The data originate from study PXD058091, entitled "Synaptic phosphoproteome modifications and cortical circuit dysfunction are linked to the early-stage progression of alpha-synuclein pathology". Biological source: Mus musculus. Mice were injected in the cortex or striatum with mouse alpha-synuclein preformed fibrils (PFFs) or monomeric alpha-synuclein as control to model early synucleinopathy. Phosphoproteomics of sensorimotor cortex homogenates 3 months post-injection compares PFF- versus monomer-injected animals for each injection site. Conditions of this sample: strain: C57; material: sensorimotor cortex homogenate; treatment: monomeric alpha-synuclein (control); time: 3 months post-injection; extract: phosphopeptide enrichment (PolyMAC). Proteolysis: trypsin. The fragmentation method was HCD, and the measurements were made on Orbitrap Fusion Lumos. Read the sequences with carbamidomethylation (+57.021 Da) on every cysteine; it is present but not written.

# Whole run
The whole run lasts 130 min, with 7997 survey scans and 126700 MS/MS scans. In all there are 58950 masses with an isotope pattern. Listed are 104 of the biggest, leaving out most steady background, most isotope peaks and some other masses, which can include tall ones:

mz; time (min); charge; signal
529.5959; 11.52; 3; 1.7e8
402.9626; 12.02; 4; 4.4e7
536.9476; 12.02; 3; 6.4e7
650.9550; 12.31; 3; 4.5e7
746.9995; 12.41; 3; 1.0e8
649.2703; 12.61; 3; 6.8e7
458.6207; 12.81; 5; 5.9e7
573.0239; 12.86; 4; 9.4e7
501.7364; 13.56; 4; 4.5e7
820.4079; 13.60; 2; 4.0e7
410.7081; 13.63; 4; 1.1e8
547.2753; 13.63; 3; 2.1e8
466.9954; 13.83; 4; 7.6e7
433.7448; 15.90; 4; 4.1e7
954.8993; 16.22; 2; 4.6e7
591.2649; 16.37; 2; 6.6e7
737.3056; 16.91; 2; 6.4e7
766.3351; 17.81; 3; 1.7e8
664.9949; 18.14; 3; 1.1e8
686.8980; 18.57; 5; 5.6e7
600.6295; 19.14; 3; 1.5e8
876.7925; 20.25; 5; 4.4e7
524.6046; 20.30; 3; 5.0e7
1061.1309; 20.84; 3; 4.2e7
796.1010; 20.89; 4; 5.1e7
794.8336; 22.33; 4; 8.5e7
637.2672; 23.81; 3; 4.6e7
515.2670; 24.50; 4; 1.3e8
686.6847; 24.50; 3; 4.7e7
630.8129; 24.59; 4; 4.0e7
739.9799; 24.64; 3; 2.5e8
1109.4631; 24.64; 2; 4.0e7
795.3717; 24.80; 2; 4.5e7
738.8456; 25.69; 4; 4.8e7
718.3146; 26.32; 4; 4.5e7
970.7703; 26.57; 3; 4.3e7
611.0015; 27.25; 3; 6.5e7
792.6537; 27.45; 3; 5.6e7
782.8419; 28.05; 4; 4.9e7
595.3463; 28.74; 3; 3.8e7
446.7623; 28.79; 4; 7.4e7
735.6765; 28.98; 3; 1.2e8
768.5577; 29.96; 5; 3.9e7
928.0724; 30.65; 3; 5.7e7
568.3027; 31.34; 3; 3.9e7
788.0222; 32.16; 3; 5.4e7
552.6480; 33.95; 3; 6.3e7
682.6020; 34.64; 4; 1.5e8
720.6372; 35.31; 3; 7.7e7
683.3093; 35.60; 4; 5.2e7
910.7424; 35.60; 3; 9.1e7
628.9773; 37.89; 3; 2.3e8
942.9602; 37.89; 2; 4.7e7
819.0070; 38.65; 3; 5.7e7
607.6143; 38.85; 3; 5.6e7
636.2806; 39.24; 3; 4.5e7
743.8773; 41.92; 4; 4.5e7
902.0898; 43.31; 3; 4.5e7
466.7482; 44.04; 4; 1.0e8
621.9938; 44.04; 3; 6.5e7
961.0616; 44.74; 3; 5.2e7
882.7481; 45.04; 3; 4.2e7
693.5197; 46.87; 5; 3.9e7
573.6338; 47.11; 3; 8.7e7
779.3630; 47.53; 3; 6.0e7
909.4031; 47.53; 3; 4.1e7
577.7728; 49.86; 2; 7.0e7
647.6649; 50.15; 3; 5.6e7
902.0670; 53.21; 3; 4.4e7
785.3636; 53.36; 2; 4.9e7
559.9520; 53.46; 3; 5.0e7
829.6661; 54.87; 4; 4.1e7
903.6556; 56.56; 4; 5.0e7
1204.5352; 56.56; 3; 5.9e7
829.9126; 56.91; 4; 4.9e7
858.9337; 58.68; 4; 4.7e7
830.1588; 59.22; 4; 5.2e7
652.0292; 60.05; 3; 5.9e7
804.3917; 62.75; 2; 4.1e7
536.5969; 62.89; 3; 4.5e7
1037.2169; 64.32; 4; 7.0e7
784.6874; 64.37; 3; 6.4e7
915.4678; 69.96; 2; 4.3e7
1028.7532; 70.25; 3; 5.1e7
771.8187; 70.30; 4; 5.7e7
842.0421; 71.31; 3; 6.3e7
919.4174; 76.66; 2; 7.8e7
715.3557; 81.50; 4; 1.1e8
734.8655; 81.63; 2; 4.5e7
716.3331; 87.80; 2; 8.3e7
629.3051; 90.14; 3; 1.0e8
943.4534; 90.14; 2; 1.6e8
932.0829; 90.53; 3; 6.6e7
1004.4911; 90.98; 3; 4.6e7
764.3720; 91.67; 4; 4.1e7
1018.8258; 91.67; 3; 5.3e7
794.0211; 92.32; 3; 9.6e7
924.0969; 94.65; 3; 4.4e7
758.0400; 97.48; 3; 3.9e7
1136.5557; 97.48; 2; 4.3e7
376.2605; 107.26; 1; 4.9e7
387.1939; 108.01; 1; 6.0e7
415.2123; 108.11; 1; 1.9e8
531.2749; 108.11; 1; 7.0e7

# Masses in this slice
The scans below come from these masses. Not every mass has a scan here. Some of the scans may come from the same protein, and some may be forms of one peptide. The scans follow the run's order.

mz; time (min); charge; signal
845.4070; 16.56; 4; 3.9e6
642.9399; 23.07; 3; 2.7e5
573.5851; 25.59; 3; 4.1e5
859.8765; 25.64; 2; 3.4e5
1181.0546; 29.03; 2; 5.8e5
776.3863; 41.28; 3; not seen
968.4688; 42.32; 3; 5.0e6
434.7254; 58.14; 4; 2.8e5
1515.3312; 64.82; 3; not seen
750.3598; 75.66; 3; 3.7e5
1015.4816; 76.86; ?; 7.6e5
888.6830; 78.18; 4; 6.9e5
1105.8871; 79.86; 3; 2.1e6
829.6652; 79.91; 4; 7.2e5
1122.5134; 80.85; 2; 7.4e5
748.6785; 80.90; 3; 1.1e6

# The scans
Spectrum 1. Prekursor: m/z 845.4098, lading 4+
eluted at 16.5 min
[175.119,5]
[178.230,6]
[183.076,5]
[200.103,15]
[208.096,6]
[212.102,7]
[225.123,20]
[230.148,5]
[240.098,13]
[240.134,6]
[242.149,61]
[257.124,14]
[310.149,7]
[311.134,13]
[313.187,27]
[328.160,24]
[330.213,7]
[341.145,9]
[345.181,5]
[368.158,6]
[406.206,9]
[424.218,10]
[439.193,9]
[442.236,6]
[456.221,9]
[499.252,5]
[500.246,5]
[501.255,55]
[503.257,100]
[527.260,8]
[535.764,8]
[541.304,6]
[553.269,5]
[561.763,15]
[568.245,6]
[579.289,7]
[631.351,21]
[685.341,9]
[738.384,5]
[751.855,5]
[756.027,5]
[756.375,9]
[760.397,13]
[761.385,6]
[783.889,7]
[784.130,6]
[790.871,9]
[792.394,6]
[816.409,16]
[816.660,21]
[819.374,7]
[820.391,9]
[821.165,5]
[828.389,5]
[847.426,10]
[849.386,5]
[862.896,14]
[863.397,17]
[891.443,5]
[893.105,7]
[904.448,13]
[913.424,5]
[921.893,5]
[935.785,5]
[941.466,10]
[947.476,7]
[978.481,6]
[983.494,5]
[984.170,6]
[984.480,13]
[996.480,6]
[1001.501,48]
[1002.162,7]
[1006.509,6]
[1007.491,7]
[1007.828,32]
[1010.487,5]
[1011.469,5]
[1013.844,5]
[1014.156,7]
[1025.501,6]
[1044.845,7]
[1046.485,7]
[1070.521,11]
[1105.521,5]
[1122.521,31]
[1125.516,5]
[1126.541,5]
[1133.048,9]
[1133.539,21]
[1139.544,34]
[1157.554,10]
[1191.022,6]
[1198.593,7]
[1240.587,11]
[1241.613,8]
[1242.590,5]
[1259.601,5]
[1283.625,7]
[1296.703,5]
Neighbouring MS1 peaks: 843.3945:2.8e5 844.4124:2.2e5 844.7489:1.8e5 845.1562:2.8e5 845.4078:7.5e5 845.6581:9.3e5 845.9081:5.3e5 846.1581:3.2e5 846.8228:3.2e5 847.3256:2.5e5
Marked peaks: y(1)+ +R 175.119; y(4)+ +SGS 406.206; y(5)+ +P 503.257; y(6)+ +K 631.351; y(7)+ +E 760.397; y(8)+ +S 847.426; y(8)++ 424.218; y(9)+ +G 904.448; y(10)+ +P 1001.501; y(10)++ 501.255; b(2)+ +IQ 242.149; b(3)+ +A 313.187; y(10)-H2O+ 983.494; y(10)-NH3+ 984.480; y(11)-H3PO4+ 1070.521; y(11)-H3PO4++ 535.764; y(12)-H3PO4+ 1157.554; y(17)-H3PO4++ 828.389; b(2)-NH3+ 225.123; p+++ 1126.541; internal-QAQ 328.160; internal-PNE 341.145; internal-QAQQ 456.221; internal-PGSEK 499.252
Proposed peptide: IQAQQQATKPSKEVSGPNETSS(ph)PGSEKPSGSR selected as M+1 (highly likely)

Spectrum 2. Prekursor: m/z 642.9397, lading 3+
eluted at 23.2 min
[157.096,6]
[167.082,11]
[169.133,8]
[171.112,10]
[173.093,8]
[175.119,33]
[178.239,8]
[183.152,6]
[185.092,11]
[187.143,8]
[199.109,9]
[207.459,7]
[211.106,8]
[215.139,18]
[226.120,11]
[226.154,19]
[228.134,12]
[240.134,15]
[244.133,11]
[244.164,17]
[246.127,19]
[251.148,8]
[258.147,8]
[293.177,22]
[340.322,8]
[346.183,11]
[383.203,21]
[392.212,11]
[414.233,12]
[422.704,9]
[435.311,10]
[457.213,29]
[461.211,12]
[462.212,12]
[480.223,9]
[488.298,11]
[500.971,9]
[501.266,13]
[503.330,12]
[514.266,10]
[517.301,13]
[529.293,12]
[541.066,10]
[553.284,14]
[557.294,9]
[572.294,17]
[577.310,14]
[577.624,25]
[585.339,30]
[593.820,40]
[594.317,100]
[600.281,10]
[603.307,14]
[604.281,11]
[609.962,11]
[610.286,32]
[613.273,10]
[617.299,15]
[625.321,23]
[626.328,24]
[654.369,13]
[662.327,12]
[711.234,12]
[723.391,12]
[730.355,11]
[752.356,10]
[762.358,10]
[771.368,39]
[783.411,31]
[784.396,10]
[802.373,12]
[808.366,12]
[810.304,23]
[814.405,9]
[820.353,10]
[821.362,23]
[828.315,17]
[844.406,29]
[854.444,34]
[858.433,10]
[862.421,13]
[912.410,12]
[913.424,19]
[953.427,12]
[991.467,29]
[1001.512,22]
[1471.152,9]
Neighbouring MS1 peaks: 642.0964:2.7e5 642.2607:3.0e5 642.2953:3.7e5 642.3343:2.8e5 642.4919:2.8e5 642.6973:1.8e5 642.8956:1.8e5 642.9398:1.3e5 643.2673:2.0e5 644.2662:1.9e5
Marked peaks: y(1)+ +R 175.119; y(5)+ 488.298; y(6)+ +P 585.339; y(6)++ 293.177; y(7)+ +S(ph) 752.356; b(2)+ +KD 244.133; b(8)+ 828.315; y(7)-H3PO4+ 654.369; y(8)-H3PO4+ 783.411; y(8)-H3PO4++ 392.212; y(9)-H3PO4+ 854.444; y(10)-H3PO4+ 1001.512; y(10)-H3PO4++ 501.266; y(12)-H3PO4++ 594.317; b(2)-H2O+ 226.120; b(5)-H3PO4+ 457.213; b(7)-H2O+ 711.234; b(8)-H2O+ 810.304; p-H3PO4+++ 610.286
Proposed peptide: KDSGS(ph)SSVFAES(ph)PGGKAR (about even); or KDS(ph)GSSSVFAES(ph)PGGKAR (about even); or KDSGSS(ph)SVFAES(ph)PGGKAR (less likely)
The doubt is over which residue is modified.

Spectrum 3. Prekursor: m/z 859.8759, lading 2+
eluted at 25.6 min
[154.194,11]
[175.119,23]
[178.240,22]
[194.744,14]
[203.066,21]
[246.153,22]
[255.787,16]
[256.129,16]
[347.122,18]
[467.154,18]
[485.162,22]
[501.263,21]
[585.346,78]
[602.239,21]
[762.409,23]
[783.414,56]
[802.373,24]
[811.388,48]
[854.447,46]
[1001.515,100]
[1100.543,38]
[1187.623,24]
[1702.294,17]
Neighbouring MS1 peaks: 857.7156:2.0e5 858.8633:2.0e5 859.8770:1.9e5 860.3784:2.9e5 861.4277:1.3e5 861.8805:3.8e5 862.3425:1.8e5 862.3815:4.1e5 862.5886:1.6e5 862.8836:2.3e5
Marked peaks: y(1)+ +R 175.119; y(2)+ +A 246.153; y(6)+ 585.346; y(16)++ 802.373; b(2)+ +DS 203.066; b(4)+ +GS 347.122; y(8)-H3PO4+ 783.414; y(9)-H3PO4+ 854.447; y(10)-H3PO4+ 1001.515; y(10)-H3PO4++ 501.263; y(12)-H3PO4+ 1187.623; b(7)-H2O+ 602.239
Proposed peptide: DSGSSSVFAES(ph)PGGKAR (almost certain)

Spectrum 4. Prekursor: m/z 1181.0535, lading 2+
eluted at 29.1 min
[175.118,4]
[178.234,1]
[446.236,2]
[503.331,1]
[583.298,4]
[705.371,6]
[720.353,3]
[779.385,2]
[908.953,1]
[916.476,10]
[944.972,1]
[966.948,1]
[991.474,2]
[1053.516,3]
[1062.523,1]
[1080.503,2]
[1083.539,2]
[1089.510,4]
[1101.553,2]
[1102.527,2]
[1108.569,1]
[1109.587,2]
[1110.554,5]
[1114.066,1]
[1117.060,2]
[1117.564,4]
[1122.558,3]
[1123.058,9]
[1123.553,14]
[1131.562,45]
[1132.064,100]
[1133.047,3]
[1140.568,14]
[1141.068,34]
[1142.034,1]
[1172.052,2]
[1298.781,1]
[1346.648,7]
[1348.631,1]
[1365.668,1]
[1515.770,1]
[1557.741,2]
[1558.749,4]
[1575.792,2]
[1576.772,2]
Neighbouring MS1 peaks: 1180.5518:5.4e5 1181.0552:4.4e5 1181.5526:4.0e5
Marked peaks: y(1)+ +R 175.118; y(4)+ +AAE 446.236; y(5)+ +H 583.298; y(6)+ +H 720.353; y(8)+ +PV 916.476; y(20)++ 1080.503; b(7)+ 705.371; y(15)-H3PO4+ 1557.741; y(15)-H3PO4++ 779.385; b(14)-H3PO4+ 1346.648; b(18)-H3PO4++ 908.953; p-H3PO4++ 1131.562; p-NH3++ 1172.052; p-H3PO4++ iso1 1132.064; y(15)-H3PO4+ iso1 1558.749
Proposed peptide: LSYAGGRPPSYAGS(ph)PVHHAAER selected as M+1 (more likely than not); or LSYAGGRPPS(ph)YAGSPVHHAAER selected as M+1 (less likely)
The doubt is over which residue is modified.

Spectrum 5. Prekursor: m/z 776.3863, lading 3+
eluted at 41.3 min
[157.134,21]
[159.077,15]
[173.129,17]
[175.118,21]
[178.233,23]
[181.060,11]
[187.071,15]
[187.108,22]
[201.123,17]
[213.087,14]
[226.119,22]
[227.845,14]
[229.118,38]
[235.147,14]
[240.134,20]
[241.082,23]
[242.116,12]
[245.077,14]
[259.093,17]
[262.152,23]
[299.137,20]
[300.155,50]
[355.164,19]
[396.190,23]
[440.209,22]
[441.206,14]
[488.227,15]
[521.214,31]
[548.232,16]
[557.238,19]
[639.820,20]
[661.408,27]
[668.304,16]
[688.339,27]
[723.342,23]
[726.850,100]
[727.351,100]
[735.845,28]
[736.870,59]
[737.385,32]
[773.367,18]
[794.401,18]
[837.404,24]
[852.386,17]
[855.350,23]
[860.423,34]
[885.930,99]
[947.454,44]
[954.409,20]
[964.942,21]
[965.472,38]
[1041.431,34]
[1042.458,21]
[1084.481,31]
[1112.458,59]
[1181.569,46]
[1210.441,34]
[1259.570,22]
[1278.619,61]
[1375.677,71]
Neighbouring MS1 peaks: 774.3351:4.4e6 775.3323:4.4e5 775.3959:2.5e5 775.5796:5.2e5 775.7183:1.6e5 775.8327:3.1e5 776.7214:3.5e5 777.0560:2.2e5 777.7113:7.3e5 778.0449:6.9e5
Marked peaks: y(1)+ +R 175.118; y(2)+ +S 262.152; y(8)+ 860.423; y(9)+ +S 947.454; y(11)+ +PH 1181.569; y(12)+ +P 1278.619; y(12)++ 639.820; y(13)+ +P 1375.677; y(13)++ 688.339; y(14)++ +P 736.870; y(17)++ +SGG 837.404; y(18)++ +P 885.930; b(3)+ +LAD 300.155; a(2)+ 157.134; internal-PSGG 299.137; internal-PSGGP 396.190
Proposed peptide: LADVSAPSGGPPPPHSPYSGPPSR (highly likely)

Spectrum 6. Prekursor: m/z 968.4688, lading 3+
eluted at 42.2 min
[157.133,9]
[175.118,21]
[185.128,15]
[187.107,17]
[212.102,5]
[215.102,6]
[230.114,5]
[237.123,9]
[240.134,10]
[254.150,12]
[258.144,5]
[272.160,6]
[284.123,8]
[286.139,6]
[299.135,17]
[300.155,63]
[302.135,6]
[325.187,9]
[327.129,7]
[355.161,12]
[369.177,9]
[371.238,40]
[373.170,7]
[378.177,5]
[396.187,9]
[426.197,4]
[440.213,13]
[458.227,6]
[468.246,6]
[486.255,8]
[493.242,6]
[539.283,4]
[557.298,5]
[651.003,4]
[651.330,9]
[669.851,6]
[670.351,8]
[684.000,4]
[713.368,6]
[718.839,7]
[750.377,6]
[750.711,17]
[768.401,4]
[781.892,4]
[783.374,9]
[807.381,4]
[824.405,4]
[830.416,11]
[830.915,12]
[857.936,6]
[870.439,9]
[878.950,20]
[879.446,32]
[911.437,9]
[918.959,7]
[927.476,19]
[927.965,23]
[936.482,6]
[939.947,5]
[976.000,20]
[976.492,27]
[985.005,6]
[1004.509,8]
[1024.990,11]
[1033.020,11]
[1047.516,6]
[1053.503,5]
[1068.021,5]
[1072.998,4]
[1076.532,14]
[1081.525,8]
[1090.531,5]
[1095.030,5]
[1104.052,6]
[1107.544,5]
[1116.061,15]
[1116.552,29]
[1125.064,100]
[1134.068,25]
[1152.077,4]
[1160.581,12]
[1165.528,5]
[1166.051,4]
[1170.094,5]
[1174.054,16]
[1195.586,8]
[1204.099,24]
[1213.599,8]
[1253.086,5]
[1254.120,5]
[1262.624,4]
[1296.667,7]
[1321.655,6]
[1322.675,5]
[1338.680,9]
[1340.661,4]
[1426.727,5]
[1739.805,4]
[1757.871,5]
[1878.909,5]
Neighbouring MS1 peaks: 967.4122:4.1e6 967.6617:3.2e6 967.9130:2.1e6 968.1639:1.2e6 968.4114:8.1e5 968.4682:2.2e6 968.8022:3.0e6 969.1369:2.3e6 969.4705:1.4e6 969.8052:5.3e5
Relative to scan 5, this peptide measures about 576.25 Da heavier. The peaks in common include scan 5's b(3)+ and y(1)+. Moved by the same mass, divided by the ion's charge: scan 5's y(14)++ to 1024.990 (y(19)++ here), y(18)++ to 1174.054 (y(23)++ here).
Marked peaks: y(1)+ +R 175.118; y(3)+ +PV 371.238; y(13)++ 718.839; y(19)++ 1024.990; y(20)++ +G 1053.503; y(23)++ +PSG 1174.054; y(25)++ +SA 1253.086; b(2)+ +LA 185.128; b(3)+ +D 300.155; b(5)+ +VS 486.255; b(6)+ +A 557.298; y(13)-H3PO4+ 1338.680; y(13)-H3PO4++ 669.851; y(14)-H3PO4++ 713.368; y(15)-H3PO4++ 781.892; y(16)-H2O+ 1739.805; y(16)-H3PO4++ 830.416; y(17)-H3PO4++ 878.950; y(18)-H3PO4++ 927.476; y(19)-H3PO4++ 976.000; y(20)-H3PO4++ 1004.509; y(21)-H3PO4++ 1033.020; y(21)-H2O++ 1072.998; y(22)-H3PO4++ 1076.532; y(23)-H3PO4++ 1125.064; y(23)-NH3++ 1165.528; y(24)-H3PO4++ 1160.581; y(25)-H3PO4++ 1204.099; b(5)-H2O+ 468.246; b(6)-H2O+ 539.283; b(23)-H2O++ 1068.021; a(2)+ 157.133; a(3)+ 272.160; internal-VS 187.107; internal-GGP 212.102; internal-DV 215.102; internal-VSA-H2O 240.134; internal-VSA 258.144; internal-DVS-H2O 284.123; internal-ADV 286.139; internal-PSGG 299.135; internal-DVS 302.135; internal-ADVS 373.170; internal-PSGGP 396.187; internal-PSGGPP 493.242; y(13)-H3PO4++ iso1 670.351; y(16)-H3PO4++ iso1 830.915; y(17)-H3PO4++ iso1 879.446
Proposed peptide: LADVSAPSGGPPPPHSPYSGPPSRGS(ph)PVR (more likely than not); or LADVSAPSGGPPPPHSPYSGPPS(ph)RGSPVR (less likely); or LADVSAPSGGPPPPHSPYS(ph)GPPSRGSPVR (less likely)
The doubt is over which residue is modified.

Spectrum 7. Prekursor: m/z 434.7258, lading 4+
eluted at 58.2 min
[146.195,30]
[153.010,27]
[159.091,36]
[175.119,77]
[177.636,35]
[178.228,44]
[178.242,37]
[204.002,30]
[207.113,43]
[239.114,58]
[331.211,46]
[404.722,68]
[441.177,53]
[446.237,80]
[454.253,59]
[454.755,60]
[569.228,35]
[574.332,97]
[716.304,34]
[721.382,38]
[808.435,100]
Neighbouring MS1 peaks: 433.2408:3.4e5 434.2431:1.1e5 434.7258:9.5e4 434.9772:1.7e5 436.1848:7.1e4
Marked peaks: y(1)+ +R 175.119; y(3)+ +VG 331.211; y(4)+ +D 446.237; y(5)+ +K 574.332; y(7)+ +SF 808.435; y(7)++ 404.722; y(8)++ +V 454.253; b(2)+ +TH 239.114; b(4)+ +SD 441.177; b(5)+ +Q 569.228; b(6)+ +F 716.304; y(8)++ iso1 454.755
Proposed peptide: THSDQFLVSFKDVGR (almost certain)

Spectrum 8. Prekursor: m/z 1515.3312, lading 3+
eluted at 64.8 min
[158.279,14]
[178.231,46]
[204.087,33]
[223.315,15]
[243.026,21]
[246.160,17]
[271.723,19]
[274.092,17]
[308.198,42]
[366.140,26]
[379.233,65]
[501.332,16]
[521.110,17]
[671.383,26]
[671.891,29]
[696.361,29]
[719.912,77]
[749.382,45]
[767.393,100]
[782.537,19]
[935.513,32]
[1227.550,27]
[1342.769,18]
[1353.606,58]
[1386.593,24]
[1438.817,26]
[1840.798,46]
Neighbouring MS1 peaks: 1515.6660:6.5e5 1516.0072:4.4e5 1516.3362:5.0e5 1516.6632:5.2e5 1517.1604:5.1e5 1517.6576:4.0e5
Marked peaks: y(8)+ 935.513; y(12)++ 671.383; y(13)+ +P 1438.817; y(13)++ 719.912; y(31)++ 1840.798; b(7)+ 696.361; b(8)+ +A 767.393; b(12)+ 1227.550; b(8)-H2O+ 749.382; internal-PPL 308.198; internal-PPLA 379.233; y(12)++ iso1 671.891
Proposed peptide: TASEPPLAPPVS(ph)EEEDEEEEEEEDDNEPPPVIAPRPEHTK (about even)

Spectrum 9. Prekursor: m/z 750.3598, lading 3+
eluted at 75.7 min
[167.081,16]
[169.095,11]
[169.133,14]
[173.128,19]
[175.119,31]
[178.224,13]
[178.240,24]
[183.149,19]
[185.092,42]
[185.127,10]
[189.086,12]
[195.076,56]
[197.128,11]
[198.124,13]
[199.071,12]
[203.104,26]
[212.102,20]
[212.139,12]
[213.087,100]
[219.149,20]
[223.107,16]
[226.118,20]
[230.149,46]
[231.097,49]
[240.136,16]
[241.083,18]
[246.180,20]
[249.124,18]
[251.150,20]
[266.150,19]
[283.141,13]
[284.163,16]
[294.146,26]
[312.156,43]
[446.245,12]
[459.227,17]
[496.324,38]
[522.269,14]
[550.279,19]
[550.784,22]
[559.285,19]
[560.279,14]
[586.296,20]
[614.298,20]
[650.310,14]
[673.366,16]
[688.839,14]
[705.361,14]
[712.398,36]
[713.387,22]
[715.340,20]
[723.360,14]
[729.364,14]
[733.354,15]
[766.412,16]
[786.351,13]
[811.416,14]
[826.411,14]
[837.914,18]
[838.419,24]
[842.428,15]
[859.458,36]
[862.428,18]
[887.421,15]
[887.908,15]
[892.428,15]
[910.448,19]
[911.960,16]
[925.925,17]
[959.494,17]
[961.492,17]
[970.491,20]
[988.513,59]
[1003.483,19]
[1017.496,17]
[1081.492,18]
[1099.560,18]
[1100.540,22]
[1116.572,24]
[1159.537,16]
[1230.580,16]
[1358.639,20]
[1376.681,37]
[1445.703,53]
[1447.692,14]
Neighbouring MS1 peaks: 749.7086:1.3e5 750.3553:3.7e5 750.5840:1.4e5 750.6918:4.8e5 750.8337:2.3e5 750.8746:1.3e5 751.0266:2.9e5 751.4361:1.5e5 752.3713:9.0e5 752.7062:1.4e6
Marked peaks: y(2)+ +VK 246.180; y(4)+ +HL 496.324; y(6)+ +TD 712.398; y(7)+ +F 859.458; y(8)+ +E 988.513; y(9)+ +Q 1116.572; y(11)+ +PY 1376.681; y(11)++ 688.839; b(2)+ +ET 231.097; y(8)-H2O+ 970.491; y(9)-NH3++ 550.279; y(12)-H3PO4+ 1445.703; y(12)-H3PO4++ 723.360; b(2)-H2O+ 213.087; b(3)-H2O+ 312.156; b(4)-H2O+ 459.227; a(2)+ 203.104; y(9)-NH3++ iso1 550.784
Proposed peptide: ETVFTKS(ph)PYQEFTDHLVK (highly likely)

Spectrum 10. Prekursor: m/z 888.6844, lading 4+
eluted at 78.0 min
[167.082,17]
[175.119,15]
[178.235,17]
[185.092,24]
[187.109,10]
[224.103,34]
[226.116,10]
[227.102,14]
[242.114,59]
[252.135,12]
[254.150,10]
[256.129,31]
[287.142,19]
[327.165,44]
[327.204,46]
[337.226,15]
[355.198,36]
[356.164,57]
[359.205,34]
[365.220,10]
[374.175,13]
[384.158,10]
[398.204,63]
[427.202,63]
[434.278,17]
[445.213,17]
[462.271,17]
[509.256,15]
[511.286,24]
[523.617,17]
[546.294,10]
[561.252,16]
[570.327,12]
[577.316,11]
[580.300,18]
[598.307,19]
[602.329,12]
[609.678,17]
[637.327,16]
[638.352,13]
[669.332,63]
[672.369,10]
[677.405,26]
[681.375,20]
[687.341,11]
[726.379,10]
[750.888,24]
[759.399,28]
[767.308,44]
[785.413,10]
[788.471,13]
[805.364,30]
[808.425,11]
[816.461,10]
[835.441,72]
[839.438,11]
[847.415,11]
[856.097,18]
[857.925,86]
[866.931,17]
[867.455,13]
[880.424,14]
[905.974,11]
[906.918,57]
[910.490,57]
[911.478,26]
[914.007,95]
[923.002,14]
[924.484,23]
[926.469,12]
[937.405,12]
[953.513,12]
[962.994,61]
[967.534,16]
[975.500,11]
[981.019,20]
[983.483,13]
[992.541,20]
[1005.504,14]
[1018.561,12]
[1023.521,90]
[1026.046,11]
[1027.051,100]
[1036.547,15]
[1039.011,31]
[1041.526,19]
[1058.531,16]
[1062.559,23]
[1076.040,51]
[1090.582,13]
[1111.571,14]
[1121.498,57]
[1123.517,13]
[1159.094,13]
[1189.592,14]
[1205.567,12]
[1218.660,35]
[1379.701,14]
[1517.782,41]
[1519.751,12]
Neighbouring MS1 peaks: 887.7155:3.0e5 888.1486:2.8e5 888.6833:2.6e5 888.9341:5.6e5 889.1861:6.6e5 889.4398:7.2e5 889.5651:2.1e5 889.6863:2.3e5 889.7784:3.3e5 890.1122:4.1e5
Marked peaks: y(1)+ +R 175.119; y(3)+ +PS 359.205; y(7)+ 767.308; y(7)++ 384.158; y(9)+ +GL 937.405; y(11)+ +PS 1121.498; y(11)++ 561.252; b(9)+ 953.513; b(10)+ +H 1090.582; b(11)++ +L 602.329; b(20)++ 1039.011; y(7)-H3PO4+ 669.332; y(9)-H3PO4+ 839.438; y(10)-H3PO4+ 926.469; y(11)-H3PO4+ 1023.521; b(6)-NH3+ 681.375; b(13)-H3PO4++ 672.369; b(15)-H3PO4+ 1517.782; b(15)-H3PO4++ 759.399; internal-PSG-H2O 224.103; internal-PSG 242.114; internal-PPG 252.135; internal-SPA 256.129; internal-GLPS 355.198; internal-PPGL 365.220; internal-PPPGL 462.271
Proposed peptide: RLNNLSPASHLAS(ph)SSPPPGLPSGLPSGLPSGS(ph)PSR (about even); or RLNNLSPASHLASSS(ph)PPPGLPSGLPSGLPSGS(ph)PSR (less likely); or RLNNLSPASHLASS(ph)SPPPGLPSGLPSGLPSGS(ph)PSR (less likely); or RLNNLSPASHLAS(ph)SSPPPGLPSGLPSGLPS(ph)GSPSR (less likely)
The doubt is over which residue is modified.

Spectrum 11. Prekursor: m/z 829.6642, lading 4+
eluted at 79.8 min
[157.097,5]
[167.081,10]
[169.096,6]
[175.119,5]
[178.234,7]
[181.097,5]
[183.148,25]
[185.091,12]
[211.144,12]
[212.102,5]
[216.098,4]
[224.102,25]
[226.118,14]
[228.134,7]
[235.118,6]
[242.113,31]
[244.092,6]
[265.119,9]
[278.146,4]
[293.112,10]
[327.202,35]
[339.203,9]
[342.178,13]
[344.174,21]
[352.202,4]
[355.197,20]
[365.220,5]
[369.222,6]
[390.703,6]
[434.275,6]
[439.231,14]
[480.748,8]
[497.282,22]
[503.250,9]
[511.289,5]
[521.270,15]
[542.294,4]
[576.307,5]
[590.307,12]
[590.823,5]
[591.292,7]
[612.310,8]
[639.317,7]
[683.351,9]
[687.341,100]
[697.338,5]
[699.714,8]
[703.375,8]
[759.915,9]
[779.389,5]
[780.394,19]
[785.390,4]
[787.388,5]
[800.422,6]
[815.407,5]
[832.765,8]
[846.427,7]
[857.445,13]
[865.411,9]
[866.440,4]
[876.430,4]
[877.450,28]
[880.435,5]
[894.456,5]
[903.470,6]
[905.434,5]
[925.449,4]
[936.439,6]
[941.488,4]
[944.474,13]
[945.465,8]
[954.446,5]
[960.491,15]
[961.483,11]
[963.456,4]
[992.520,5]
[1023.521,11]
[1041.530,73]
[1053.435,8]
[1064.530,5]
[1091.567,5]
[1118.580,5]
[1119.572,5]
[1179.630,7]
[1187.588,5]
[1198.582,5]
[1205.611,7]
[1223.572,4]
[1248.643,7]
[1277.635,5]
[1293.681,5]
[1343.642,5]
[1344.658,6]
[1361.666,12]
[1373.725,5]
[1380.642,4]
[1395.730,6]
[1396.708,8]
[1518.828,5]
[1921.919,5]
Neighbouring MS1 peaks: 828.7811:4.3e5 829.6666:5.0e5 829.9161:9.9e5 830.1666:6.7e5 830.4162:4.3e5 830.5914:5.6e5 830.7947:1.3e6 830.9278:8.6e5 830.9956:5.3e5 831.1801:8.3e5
Marked peaks: y(1)+ +R 175.119; y(5)+ 503.250; y(7)+ +PS 687.341; y(7)++ 344.174; y(8)+ +L 800.422; y(9)+ +G 857.445; y(10)+ +S 944.474; y(11)+ +P 1041.530; y(11)++ 521.270; y(15)+ 1395.730; y(29)+++ 925.449; b(2)+ +LN 228.134; b(3)+ +N 342.178; b(5)+ +LS 542.294; b(11)+ 1118.580; b(12)+ +S 1205.611; y(11)-H2O+ 1023.521; b(8)-NH3+ 780.394; b(14)-H3PO4+ 1361.666; b(20)-H3PO4++ 960.491; internal-PSG-H2O 224.102; internal-PSG 242.113; internal-GLPS 355.197; internal-PPGL 365.220
Proposed peptide: LNNLSPASHLASSS(ph)PPPGLPSGLPSGLPSGSPSR (about even); or LNNLSPASHLASS(ph)SPPPGLPSGLPSGLPSGSPSR (less likely); or LNNLSPASHLAS(ph)SSPPPGLPSGLPSGLPSGSPSR (less likely)
The doubt is over which residue is modified.

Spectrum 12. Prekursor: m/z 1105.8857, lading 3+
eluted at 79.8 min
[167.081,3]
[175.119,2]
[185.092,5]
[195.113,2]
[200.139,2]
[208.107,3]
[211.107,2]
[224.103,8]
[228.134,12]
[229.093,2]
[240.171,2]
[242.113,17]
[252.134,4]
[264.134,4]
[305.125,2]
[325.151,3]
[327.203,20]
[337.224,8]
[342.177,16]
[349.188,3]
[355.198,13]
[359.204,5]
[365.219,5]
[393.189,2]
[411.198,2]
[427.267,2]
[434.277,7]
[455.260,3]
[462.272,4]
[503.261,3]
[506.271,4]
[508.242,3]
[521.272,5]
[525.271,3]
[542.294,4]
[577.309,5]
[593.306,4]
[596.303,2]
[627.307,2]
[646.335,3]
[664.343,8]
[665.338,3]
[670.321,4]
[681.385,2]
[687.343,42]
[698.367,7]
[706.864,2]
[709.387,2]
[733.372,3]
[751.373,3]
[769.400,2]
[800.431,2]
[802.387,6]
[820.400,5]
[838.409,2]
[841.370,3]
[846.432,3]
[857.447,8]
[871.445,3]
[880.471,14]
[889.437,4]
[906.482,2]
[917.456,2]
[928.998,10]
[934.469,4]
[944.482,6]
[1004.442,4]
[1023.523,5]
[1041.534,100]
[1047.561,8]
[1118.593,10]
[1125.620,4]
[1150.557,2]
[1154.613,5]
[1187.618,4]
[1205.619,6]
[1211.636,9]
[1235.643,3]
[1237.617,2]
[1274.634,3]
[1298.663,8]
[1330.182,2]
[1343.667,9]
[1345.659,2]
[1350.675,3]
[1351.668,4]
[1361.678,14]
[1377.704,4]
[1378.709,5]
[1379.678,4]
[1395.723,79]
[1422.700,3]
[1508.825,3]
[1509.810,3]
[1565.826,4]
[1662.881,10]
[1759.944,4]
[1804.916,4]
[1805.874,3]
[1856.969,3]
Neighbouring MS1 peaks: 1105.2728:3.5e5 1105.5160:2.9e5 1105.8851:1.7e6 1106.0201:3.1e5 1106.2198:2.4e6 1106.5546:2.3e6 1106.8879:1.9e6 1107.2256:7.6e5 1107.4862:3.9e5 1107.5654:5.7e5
Marked peaks: y(1)+ +R 175.119; y(3)+ +PS 359.204; y(5)+ +GS 503.261; y(5)++ 252.134; y(7)+ +PS 687.343; y(8)+ +L 800.431; y(9)+ +G 857.447; y(10)+ +S 944.482; y(11)+ +P 1041.534; y(11)++ 521.272; y(12)+ +L 1154.613; y(13)+ +G 1211.636; y(14)+ +S 1298.663; y(15)+ +P 1395.723; y(15)++ 698.367; y(16)+ +L 1508.825; y(17)+ +G 1565.826; y(18)+ +P 1662.881; y(19)+ +P 1759.944; y(19)++ 880.471; y(20)+ +P 1856.969; y(20)++ 928.998; b(2)+ +LN 228.134; b(3)+ +N 342.177; b(4)+ +L 455.260; b(5)+ +S 542.294; b(9)+ 934.469; b(10)+ +L 1047.561; b(11)+ +A 1118.593; b(12)+ +S 1205.619; y(7)-NH3+ 670.321; y(11)-H2O+ 1023.523; y(15)-H2O+ 1377.704; y(15)-NH3+ 1378.709; y(30)-NH3++ 1422.700; b(2)-NH3+ 211.107; b(3)-NH3+ 325.151; b(5)-NH3+ 525.271; b(9)-NH3+ 917.456; b(12)-H2O+ 1187.618; b(13)-H2O+ 1274.634; b(14)-H3PO4+ 1361.678; a(2)+ 200.139; a(4)+ 427.267; a(9)+ 906.482; internal-SP-H2O 167.081; internal-SP 185.092; internal-PP 195.113; internal-PSG-H2O 224.103; internal-NN 229.093; internal-PSG 242.113; internal-PPPG 349.188; internal-GLPS 355.198; internal-PPGL 365.219; internal-PASH 393.189; internal-PPPGL 462.272; internal-PASHL 506.271; internal-PASHLA 577.309
Proposed peptide: LNNLSPASHLASSS(ph)PPPGLPSGLPSGLPSGSPSR (more likely than not); or LNNLSPASHLASS(ph)SPPPGLPSGLPSGLPSGSPSR (less likely); or LNNLSPASHLAS(ph)SSPPPGLPSGLPSGLPSGSPSR (less likely)
The doubt is over which residue is modified.

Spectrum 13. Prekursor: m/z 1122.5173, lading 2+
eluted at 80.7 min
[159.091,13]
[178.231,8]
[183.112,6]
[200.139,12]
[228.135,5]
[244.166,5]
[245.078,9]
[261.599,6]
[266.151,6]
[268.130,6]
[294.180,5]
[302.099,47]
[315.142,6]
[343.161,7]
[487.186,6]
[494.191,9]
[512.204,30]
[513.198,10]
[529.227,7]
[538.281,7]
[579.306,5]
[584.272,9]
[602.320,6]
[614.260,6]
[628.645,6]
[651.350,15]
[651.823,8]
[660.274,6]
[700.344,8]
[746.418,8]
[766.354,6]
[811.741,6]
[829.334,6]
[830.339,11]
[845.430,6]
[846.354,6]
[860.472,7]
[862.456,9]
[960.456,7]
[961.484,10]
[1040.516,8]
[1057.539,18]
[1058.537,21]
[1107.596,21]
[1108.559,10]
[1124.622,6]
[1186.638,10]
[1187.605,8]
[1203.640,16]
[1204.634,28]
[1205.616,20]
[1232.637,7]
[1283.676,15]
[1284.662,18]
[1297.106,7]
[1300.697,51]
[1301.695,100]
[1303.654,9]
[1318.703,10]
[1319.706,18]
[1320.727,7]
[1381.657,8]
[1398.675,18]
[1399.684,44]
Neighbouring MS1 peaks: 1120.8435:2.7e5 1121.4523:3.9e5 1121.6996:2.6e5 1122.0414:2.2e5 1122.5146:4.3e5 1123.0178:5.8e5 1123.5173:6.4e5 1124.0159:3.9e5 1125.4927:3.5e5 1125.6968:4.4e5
Marked peaks: y(2)+ +PK 244.166; y(6)+ 766.354; y(12)+ 1398.675; b(2)+ +QV 228.135; b(3)+ +D 343.161; b(5)+ +EG 529.227; b(6)+ +M 660.274; b(7)+ +W 846.354; y(11)-H3PO4+ 1203.640; y(11)-H3PO4++ 602.320; y(12)-H3PO4+ 1300.697; y(12)-NH3+ 1381.657; b(5)-NH3+ 512.204; b(7)-NH3+ 829.334; a(2)+ 200.139; internal-DEG 302.099; imm(W) 159.091
Proposed peptide: QVDEGMWPPPNNLLNQS(ph)PK (highly likely)

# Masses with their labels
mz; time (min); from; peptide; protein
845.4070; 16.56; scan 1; IQAQQQATKPSKEVSGPNETSS(ph)PGSEKPSGSR selected as M+1; Srcin1
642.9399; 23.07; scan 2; KDSGS(ph)SSVFAES(ph)PGGKAR (site uncertain); Srcin1
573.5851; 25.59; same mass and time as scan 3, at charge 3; DSGSSSVFAES(ph)PGGKAR; Srcin1
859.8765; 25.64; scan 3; DSGSSSVFAES(ph)PGGKAR; Srcin1
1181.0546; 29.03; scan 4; LSYAGGRPPSYAGS(ph)PVHHAAER selected as M+1 (site uncertain); Srcin1
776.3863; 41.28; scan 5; LADVSAPSGGPPPPHSPYSGPPSR; Srcin1
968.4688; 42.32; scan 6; LADVSAPSGGPPPPHSPYSGPPSRGS(ph)PVR (site uncertain); Srcin1
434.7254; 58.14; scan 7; THSDQFLVSFKDVGR; Atp5f1c
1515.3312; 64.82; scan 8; TASEPPLAPPVS(ph)EEEDEEEEEEEDDNEPPPVIAPRPEHTK (uncertain); Pak3, if the peptide is right
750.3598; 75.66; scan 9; ETVFTKS(ph)PYQEFTDHLVK; Rps2
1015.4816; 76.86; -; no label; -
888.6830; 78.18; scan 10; RLNNLSPASHLAS(ph)SSPPPGLPSGLPSGLPSGS(ph)PSR (only a guess); Srcin1, if the peptide is right
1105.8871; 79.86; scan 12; LNNLSPASHLASSS(ph)PPPGLPSGLPSGLPSGSPSR (site uncertain); Srcin1
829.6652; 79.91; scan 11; LNNLSPASHLASSS(ph)PPPGLPSGLPSGLPSGSPSR (uncertain); Srcin1, if the peptide is right
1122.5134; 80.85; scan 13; QVDEGMWPPPNNLLNQS(ph)PK; Srcin1
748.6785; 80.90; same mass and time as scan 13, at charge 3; QVDEGMWPPPNNLLNQS(ph)PK; Srcin1

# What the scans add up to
- Scans 1, 2, 3, 4, 5, 6, 12 and 13: 8 peptides of SRC kinase signaling inhibitor 1 (Srcin1, Q9QWI6). These scans cover residues 362-395, 398-419, 544-572, 577-594, 895-913 and 1201-1232 of its 1250 residues. Scans 10 and 11 may belong here too.